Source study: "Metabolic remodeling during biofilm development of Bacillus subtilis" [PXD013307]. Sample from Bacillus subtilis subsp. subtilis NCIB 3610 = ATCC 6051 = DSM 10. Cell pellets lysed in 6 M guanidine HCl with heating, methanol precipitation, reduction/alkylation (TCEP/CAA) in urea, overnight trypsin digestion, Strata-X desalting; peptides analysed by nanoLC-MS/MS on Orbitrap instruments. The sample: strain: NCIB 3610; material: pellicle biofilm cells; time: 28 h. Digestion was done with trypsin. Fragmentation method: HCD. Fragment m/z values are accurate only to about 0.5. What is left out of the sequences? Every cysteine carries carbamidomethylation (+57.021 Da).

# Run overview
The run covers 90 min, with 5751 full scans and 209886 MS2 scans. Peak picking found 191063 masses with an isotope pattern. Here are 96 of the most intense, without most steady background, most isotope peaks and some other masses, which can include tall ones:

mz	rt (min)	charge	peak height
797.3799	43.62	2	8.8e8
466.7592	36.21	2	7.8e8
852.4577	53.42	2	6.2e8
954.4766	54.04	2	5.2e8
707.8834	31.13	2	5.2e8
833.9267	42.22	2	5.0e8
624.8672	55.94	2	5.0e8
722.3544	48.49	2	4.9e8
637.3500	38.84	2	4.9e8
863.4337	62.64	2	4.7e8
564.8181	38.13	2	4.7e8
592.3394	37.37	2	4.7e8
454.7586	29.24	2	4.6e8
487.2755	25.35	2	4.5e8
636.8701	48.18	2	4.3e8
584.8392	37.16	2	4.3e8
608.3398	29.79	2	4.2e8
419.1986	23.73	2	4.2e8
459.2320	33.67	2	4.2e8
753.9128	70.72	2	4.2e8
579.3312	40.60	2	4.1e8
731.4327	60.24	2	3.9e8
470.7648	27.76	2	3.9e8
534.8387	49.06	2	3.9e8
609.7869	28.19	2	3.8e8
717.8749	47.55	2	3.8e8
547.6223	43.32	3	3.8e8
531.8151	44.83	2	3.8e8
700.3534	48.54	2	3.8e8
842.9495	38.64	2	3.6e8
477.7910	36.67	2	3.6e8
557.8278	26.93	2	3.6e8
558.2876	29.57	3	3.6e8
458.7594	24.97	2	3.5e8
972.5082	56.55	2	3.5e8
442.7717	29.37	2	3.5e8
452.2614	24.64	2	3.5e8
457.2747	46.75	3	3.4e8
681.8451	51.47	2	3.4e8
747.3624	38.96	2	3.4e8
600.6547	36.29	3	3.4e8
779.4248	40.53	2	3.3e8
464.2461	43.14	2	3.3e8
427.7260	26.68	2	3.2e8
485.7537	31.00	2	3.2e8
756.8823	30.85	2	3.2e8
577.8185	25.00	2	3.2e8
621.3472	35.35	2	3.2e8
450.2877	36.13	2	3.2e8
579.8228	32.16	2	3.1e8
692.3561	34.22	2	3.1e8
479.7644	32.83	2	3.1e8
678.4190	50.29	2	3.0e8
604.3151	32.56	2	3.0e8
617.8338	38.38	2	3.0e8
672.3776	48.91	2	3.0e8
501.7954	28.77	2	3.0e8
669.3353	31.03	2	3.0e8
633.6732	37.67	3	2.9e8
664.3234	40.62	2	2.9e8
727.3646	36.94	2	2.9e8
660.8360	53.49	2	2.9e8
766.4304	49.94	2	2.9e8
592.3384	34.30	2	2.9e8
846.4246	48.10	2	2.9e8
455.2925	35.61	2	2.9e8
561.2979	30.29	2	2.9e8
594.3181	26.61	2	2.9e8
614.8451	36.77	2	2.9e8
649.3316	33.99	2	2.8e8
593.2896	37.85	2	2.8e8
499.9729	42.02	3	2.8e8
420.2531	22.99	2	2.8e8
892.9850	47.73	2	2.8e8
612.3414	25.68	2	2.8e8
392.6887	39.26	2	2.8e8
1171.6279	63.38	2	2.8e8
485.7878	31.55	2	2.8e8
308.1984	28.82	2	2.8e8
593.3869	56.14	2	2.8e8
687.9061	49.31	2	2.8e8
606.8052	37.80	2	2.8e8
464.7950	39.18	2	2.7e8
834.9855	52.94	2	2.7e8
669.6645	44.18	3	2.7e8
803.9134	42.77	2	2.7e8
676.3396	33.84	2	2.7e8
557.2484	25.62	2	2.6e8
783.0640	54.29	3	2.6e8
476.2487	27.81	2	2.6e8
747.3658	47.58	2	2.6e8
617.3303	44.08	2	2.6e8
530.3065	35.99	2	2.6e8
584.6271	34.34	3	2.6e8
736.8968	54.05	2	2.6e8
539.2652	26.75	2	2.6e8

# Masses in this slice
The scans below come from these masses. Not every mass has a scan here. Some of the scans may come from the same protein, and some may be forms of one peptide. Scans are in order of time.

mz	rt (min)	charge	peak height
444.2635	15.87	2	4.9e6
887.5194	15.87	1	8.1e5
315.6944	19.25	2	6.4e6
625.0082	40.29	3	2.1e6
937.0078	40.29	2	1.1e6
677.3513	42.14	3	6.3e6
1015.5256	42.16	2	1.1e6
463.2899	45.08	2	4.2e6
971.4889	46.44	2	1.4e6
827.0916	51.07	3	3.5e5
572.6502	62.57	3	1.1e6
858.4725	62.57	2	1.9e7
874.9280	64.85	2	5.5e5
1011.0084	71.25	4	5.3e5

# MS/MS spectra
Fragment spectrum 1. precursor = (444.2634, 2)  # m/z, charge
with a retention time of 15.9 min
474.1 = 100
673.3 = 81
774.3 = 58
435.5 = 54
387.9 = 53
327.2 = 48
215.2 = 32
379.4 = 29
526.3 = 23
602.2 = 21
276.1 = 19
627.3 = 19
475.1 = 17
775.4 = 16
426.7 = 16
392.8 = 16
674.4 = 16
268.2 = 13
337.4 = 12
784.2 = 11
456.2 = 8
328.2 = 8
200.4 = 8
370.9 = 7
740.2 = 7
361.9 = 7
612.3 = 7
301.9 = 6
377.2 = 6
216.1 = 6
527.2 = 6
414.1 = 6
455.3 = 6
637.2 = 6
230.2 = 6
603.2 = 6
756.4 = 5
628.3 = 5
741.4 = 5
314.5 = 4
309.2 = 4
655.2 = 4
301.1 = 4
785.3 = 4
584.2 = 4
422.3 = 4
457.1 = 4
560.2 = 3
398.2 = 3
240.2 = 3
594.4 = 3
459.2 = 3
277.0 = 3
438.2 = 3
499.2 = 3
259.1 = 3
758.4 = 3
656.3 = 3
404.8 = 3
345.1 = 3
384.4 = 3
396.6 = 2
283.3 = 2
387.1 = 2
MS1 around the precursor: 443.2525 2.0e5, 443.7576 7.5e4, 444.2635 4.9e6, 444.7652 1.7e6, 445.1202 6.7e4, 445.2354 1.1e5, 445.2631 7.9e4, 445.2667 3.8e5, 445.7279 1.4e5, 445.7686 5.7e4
Interpreted peaks: y2 (276.1), y3 (377.2), y4 (474.1), y5 (602.2), y6 (673.3), y6^2+ (337.4), y7 (774.3), y7^2+ (387.9), b2 (215.2), b4 (414.1), b6 (612.3), y4-H2O (456.2), y7-H2O (756.4), b3-H2O (268.2), b6-H2O (594.4), precursor-H2O^2+ (435.5), y4 iso1 (475.1), y5 iso1 (603.2), y6 iso1 (674.4), y7 iso1 (775.4)
Ranking:
1) LTAKPTKE [99%]
Source protein: Riboflavin biosynthesis protein RibD (ribD, P17618)

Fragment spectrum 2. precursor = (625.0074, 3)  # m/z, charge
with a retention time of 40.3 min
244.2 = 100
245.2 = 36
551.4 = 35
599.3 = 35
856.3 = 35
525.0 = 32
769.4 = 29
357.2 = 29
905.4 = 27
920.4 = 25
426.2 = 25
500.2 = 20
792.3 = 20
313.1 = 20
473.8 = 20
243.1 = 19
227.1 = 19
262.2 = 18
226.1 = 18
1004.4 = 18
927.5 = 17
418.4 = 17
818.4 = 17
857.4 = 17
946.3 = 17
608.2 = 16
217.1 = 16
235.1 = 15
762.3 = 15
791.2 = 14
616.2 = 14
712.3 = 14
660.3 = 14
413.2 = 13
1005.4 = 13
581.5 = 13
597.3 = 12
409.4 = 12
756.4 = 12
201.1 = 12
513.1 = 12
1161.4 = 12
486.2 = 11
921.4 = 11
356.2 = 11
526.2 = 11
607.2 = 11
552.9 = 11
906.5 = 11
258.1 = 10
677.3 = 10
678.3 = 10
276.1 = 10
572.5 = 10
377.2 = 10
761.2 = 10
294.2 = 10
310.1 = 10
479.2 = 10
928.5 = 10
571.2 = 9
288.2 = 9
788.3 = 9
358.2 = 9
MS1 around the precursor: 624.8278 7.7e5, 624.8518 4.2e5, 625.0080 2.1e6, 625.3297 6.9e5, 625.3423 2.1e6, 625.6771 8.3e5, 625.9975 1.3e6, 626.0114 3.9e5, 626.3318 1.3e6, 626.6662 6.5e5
Interpreted peaks: y2 (244.2), y3 (357.2), y4 (486.2), y5 (599.3), y6 (712.3), y7 (769.4), y8 (856.3), y9 (927.5), y12^2+ (607.2), b6 (660.3), b7 (761.2), b8 (818.4), b9^2+ (473.8), b11^2+ (552.9), b12 (1161.4), b12^2+ (581.5), y2-H2O (226.1), y2-NH3 (227.1), y3 iso1 (358.2), y8 iso1 (857.4), y9 iso1 (928.5)
Ranking:
1) ASFKPETGQASGILEIPK [99%]
Source protein: Sortase D (srtD, P54603)

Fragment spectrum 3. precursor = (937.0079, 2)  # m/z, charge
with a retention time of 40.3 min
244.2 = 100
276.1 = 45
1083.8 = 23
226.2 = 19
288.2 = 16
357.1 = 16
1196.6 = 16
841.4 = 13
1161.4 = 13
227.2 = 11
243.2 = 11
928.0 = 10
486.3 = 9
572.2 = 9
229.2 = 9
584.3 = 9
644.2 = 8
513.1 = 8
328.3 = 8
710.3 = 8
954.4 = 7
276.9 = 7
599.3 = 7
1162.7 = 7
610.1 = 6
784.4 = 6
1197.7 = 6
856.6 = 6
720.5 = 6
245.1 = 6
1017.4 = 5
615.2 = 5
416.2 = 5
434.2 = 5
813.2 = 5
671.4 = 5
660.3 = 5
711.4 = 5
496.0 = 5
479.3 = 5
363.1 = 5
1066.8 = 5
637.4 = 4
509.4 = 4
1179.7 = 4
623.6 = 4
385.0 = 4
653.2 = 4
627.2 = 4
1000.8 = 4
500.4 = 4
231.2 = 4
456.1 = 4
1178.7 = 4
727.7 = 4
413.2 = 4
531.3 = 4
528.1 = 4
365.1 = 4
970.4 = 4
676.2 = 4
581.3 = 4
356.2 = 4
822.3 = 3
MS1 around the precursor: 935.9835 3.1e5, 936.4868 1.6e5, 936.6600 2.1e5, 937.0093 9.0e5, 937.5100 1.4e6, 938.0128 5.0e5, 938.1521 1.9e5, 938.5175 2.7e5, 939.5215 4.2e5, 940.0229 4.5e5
Same neutral mass as scan 2, at another charge and at about the same time. Recurring here: scan 2's b6, b12, y2, y3, y4, y5 and y8.
Interpreted peaks: y2 (244.2), y3 (357.1), y4 (486.3), y5 (599.3), y8 (856.6), y14^2+ (720.5), b4 (434.2), b5 (531.3), b6 (660.3), b10 (1017.4), b12 (1161.4), y2-H2O (226.2), y12-NH3 (1196.6), b3-H2O (288.2), b4-H2O (416.2), b5-H2O (513.1), precursor-H2O^2+ (928.0), y12-NH3 iso1 (1197.7)
Ranking:
1) ASFKPETGQASGILEIPK [99%]
Source protein: Sortase D (srtD, P54603)

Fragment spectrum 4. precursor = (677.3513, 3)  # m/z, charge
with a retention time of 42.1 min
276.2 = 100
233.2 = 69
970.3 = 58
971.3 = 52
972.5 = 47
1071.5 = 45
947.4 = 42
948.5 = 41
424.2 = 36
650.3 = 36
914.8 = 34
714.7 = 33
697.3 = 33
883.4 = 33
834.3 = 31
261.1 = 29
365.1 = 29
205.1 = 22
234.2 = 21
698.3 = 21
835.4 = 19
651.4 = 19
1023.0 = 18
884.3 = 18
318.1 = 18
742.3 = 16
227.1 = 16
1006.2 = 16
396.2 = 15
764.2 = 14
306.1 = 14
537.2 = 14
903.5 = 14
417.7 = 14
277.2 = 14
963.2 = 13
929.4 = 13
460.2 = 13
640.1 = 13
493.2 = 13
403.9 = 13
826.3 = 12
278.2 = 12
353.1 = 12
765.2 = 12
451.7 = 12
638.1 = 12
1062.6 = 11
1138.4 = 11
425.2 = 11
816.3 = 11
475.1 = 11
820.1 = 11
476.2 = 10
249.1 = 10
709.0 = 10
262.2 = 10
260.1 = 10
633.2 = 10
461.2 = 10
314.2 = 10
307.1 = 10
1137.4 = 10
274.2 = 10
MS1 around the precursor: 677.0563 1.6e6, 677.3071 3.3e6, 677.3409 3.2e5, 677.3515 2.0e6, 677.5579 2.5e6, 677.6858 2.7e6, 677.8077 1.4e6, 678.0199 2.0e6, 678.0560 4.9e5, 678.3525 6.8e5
Interpreted peaks: y3 (365.1), y4 (493.2), y6 (697.3), y7 (826.3), y8 (883.4), y9 (970.3), b2 (227.1), b7 (650.3), b9 (834.3), b9^2+ (417.7), b10 (947.4), y4-H2O (475.1), b5-H2O (424.2), b9-H2O (816.3), b10-H2O (929.4), b5-H2O iso1 (425.2), b7 iso1 (651.4), b9 iso1 (835.4), y8 iso1 (884.3)
Ranking:
1) LIGGTHAPSLISGEGFQSMK [99%]
Source protein: Riboflavin biosynthesis protein RibD (ribD, P17618)

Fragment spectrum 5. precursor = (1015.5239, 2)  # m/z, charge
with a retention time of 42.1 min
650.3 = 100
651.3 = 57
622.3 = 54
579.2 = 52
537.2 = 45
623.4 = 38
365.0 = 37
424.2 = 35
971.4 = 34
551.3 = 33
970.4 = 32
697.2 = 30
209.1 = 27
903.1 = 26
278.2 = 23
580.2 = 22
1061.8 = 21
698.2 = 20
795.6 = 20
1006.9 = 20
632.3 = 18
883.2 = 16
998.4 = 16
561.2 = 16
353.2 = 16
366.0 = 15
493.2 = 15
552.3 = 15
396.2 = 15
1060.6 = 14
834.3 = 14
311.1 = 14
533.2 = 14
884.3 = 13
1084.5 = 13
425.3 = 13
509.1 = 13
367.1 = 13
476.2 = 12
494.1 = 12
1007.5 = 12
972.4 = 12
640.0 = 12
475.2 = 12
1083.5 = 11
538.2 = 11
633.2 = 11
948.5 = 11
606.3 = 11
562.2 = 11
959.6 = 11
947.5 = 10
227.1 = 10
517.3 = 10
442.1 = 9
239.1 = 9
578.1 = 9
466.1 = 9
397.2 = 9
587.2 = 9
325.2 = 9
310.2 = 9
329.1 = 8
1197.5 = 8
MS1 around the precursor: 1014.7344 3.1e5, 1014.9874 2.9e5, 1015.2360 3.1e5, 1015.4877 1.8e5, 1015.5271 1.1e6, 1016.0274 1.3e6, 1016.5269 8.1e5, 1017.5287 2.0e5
Same neutral mass as scan 4, in a different charge state and at about the same time. Shared peaks include scan 4's b7, b9, b10, y3, y4, y6, y8 and y9.
Interpreted peaks: y2 (278.2), y3 (365.0), y4 (493.2), y5 (640.0), y6 (697.2), y8 (883.2), y9 (970.4), y10 (1083.5), b2 (227.1), b5 (442.1), b6 (579.2), b7 (650.3), b9 (834.3), b10 (947.5), b11 (1060.6), y4-H2O (475.2), y4-NH3 (476.2), b2-H2O (209.1), b5-H2O (424.2), b6-H2O (561.2), b7-H2O (632.3), a6 (551.3), a7 or y5-H2O (622.3), b5-H2O iso1 (425.3), b6 iso1 (580.2)
Ranking:
1) LIGGTHAPSLISGEGFQSMK [99%]
Source protein: Riboflavin biosynthesis protein RibD (ribD, P17618)

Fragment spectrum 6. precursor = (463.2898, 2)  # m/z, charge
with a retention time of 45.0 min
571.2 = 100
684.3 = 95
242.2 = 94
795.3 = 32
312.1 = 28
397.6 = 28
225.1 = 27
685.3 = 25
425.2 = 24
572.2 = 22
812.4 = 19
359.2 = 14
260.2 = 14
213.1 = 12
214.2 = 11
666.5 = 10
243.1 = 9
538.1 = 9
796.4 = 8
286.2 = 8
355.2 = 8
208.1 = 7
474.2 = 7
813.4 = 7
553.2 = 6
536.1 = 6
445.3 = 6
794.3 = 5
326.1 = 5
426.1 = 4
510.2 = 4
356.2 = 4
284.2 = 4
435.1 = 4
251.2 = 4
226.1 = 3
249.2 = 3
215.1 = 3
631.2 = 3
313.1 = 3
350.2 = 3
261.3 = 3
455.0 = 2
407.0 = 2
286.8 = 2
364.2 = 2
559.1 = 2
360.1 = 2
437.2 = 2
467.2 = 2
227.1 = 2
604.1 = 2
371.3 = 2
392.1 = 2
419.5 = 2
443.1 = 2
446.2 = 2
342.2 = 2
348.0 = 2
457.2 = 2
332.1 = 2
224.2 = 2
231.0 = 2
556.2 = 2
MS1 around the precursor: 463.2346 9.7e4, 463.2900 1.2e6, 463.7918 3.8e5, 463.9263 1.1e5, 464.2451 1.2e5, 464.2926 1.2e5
Interpreted peaks: y2 (260.2), y3 (359.2), y4 (474.2), y5 (571.2), y5^2+ (286.2), y6 (684.3), y7 (812.4), b2 (242.2), b3 (355.2), y5-H2O (553.2), y7-NH3 (795.3), b2-NH3 (225.1), b4-NH3 (435.1), b6 or y6-H2O (666.5), y3 iso1 (360.1), y5 iso1 (572.2), y6 iso1 (685.3), y7-NH3 iso1 (796.4), y7 iso1 (813.4)
Ranking:
1) IQIPDVLK [99%]
Source protein: Riboflavin biosynthesis protein RibD (ribD, P17618)

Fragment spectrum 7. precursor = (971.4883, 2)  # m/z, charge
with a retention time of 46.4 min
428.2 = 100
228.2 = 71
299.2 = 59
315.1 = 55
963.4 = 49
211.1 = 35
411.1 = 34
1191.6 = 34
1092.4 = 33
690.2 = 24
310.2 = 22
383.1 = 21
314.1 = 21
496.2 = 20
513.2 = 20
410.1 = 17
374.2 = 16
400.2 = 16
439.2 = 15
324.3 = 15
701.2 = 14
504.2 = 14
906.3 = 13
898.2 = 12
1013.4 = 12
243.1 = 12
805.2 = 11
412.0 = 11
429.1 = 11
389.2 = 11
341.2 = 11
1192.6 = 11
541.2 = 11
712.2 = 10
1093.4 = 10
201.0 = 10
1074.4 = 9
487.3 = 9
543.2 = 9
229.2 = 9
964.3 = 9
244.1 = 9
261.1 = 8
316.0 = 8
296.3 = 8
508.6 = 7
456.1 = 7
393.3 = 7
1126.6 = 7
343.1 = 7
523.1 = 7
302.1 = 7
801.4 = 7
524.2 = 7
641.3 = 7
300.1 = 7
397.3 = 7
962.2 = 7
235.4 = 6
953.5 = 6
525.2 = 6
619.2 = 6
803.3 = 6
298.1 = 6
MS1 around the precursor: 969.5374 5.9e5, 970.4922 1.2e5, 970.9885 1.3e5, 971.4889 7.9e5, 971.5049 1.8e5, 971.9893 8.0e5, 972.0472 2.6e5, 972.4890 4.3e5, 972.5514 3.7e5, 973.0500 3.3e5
Interpreted peaks: y3 (389.2), y4 (504.2), y5 (619.2), y6 (690.2), y7 (805.2), y8 (906.3), y9 (963.4), y10 (1092.4), y11 (1191.6), y13^2+ (701.2), b2 (228.2), b3 (299.2), b4 (428.2), b5 (541.2), y10-H2O (1074.4), b2-NH3 (211.1), b4-H2O (410.1), b4-NH3 (411.1), b5-H2O (523.1), a4 (400.2), a5 (513.2), b4-NH3 iso1 (412.0), b4 iso1 (429.1), y9 iso1 (964.3), y10 iso1 (1093.4), y11 iso1 (1192.6)
Ranking:
1) INAELPIVEGTDADDLEK [99%]
Source protein: Sortase D (srtD, P54603)

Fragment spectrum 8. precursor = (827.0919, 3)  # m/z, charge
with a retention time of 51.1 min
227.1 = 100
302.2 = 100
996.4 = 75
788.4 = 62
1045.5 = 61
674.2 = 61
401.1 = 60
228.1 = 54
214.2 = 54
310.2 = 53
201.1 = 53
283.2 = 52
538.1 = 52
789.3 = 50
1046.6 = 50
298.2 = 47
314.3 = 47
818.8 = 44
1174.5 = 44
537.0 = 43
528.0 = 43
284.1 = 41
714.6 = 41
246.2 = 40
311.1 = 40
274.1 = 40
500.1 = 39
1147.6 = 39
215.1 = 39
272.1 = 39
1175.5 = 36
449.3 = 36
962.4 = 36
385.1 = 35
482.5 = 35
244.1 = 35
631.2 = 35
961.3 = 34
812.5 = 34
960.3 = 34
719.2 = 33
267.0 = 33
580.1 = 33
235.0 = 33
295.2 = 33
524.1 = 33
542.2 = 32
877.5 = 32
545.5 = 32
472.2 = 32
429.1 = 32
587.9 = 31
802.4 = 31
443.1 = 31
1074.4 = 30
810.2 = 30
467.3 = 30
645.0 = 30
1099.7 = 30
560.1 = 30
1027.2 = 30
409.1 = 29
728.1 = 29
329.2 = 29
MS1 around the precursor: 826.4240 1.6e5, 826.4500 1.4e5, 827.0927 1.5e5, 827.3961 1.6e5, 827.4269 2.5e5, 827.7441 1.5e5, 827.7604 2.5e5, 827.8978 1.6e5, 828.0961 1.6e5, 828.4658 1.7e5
Interpreted peaks: y2 (246.2), y6 (674.2), y11 (1045.5), y12 (1174.5), y12^2+ (587.9), y17^2+ (877.5), y19^2+ (962.4), y20^2+ (1027.2), y21^3+ (728.1), b2 (227.1), b3 (298.2), b4-H2O (409.1), y11 iso1 (1046.6), y12 iso1 (1175.5)
Ranking:
1) ILAEEGIMSVYVEGGSAVHGSFVK [90%]
Source protein: Riboflavin biosynthesis protein RibD (ribD, P17618)

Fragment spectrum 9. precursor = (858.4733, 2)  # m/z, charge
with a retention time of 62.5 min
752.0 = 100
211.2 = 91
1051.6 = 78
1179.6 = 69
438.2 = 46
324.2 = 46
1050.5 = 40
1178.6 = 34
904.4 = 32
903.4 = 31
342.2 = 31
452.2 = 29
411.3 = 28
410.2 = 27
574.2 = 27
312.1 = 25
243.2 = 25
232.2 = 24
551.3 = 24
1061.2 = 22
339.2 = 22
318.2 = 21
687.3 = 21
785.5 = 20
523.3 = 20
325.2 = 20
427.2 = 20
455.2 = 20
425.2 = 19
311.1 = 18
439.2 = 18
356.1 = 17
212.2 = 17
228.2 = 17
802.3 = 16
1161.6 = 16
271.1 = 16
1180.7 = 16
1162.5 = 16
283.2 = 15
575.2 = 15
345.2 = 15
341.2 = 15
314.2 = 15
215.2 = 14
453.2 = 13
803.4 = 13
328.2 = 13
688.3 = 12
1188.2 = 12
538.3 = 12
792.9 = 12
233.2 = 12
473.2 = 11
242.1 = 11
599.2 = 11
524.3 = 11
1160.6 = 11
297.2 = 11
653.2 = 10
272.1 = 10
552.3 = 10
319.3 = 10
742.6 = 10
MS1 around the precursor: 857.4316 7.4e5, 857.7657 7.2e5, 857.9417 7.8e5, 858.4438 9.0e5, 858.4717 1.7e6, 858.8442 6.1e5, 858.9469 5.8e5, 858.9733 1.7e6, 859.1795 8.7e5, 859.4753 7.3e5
Interpreted peaks: y2 (232.2), y3 (345.2), y4 (473.2), y5 (574.2), y6 (687.3), y7 (802.3), y8 (903.4), y8^2+ (452.2), y9 (1050.5), y10 (1178.6), b3 (312.1), b4 (425.2), b5 (538.3), y3-NH3 (328.2), y4-H2O (455.2), y10-NH3 (1161.6), b2 or y2-NH3 (215.2), y6 iso1 (688.3)
Ranking:
1) DVPLLQFTDITQIGR [99%]
Source protein: Riboflavin biosynthesis protein RibD (ribD, P17618)

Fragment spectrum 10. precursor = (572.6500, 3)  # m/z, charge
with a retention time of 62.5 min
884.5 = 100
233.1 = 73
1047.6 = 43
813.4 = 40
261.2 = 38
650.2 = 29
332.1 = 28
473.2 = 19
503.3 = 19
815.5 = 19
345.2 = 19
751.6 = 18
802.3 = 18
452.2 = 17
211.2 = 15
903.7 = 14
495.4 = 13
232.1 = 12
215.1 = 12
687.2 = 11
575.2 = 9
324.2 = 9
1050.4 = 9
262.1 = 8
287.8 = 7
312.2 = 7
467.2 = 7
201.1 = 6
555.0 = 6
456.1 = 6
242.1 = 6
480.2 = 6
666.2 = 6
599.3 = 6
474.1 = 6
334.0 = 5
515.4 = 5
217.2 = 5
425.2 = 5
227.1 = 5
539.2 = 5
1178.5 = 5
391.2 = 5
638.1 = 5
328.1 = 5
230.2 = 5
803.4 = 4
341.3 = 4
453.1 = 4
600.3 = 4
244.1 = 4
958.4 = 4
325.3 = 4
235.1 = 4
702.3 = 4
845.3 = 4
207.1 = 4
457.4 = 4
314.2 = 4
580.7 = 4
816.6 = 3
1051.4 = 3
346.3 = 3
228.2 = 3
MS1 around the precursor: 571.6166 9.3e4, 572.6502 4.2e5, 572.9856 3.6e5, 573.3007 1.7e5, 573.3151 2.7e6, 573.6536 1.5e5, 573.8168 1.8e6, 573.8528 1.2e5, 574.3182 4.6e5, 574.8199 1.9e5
Same neutral mass as scan 9, in a different charge state and at about the same time. Recurring here: that scan's y3, y4, y6, y7, y8, y8^2+, y9 and y10.
Interpreted peaks: y2 (232.1), y3 (345.2), y4 (473.2), y5^2+ (287.8), y6 (687.2), y7 (802.3), y8 (903.7), y8^2+ (452.2), y9 (1050.4), y10 (1178.5), y13^2+ (751.6), b2 (215.1), b3 (312.2), b4 (425.2), b6 (666.2), b7 (813.4), b9^2+ (515.4), y4 iso1 (474.1), y7 iso1 (803.4), y9 iso1 (1051.4)
Ranking:
1) DVPLLQFTDITQIGR [99%]
Source protein: Riboflavin biosynthesis protein RibD (ribD, P17618)

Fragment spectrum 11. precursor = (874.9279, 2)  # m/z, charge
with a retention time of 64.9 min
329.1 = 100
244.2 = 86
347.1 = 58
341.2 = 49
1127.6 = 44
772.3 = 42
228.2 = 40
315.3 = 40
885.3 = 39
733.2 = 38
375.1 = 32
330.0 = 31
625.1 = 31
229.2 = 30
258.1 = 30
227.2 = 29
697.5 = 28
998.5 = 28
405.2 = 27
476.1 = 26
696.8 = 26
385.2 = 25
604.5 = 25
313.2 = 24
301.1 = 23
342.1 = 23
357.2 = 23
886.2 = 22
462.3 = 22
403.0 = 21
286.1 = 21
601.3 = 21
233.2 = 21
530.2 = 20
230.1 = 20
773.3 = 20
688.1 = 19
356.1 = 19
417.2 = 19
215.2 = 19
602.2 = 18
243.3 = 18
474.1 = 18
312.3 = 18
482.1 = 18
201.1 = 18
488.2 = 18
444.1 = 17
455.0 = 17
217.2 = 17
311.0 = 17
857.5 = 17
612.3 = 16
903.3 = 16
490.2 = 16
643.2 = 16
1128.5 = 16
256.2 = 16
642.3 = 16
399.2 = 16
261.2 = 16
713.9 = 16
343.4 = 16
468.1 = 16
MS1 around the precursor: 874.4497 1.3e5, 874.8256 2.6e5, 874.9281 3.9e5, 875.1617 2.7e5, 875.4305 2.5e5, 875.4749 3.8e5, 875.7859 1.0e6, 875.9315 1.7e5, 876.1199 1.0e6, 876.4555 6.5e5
Interpreted peaks: y2 (244.2), y3 (315.3), y4 (462.3), y5 (625.1), y6 (772.3), y7 (885.3), y8 (998.5), y9 (1127.6), b3 (347.1), b3-H2O (329.1), b4-H2O (476.1), b6-H2O (733.2), y6 iso1 (773.3), y7 iso1 (886.2), y9 iso1 (1128.5)
Ranking:
1) EGCFQEIIFYFAPK [90%]
Source protein: Riboflavin biosynthesis protein RibD (ribD, P17618)

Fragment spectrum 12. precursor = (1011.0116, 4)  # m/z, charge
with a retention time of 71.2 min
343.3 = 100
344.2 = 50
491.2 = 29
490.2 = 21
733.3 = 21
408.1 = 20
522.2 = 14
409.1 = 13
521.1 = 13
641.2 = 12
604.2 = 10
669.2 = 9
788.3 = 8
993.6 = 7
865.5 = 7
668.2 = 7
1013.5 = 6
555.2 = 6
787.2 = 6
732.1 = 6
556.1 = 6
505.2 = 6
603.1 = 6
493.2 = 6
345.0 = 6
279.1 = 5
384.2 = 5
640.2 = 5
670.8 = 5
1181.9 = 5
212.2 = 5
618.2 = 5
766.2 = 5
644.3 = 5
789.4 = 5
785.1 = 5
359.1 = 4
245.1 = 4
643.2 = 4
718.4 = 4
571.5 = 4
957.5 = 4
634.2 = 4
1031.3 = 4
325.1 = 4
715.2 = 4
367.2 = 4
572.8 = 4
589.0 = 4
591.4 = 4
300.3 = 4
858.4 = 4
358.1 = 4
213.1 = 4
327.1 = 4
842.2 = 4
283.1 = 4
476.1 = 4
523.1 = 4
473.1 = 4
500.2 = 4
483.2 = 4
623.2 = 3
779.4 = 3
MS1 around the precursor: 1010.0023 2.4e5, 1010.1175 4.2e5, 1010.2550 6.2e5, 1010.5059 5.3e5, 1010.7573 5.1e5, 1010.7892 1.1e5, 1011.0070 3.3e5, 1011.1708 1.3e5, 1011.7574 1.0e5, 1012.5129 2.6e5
Interpreted peaks: -
Ranking: unknown

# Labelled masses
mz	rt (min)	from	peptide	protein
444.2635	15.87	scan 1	LTAKPTKE	ribD
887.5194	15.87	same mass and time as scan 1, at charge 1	LTAKPTKE	ribD
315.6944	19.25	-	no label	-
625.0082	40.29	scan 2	ASFKPETGQASGILEIPK	srtD
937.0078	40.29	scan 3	ASFKPETGQASGILEIPK	srtD
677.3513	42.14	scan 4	LIGGTHAPSLISGEGFQSMK	ribD
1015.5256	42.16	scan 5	LIGGTHAPSLISGEGFQSMK	ribD
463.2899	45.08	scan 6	IQIPDVLK	ribD
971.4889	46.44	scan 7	INAELPIVEGTDADDLEK	srtD
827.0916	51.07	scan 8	ILAEEGIMSVYVEGGSAVHGSFVK	ribD
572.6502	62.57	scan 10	DVPLLQFTDITQIGR	ribD
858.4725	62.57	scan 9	DVPLLQFTDITQIGR	ribD
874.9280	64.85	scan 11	EGCFQEIIFYFAPK	ribD
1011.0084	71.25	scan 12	no label	-

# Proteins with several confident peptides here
- Scans 1, 4, 5, 6, 8, 9, 10 and 11: 6 peptides of Riboflavin biosynthesis protein RibD (ribD, P17618). These scans cover residues 270-350 and 354-361 of its 361 residues.
- Scans 2, 3 and 7: 2 peptides of Sortase D (srtD, P54603). These scans cover residues 62-97 of its 198 residues.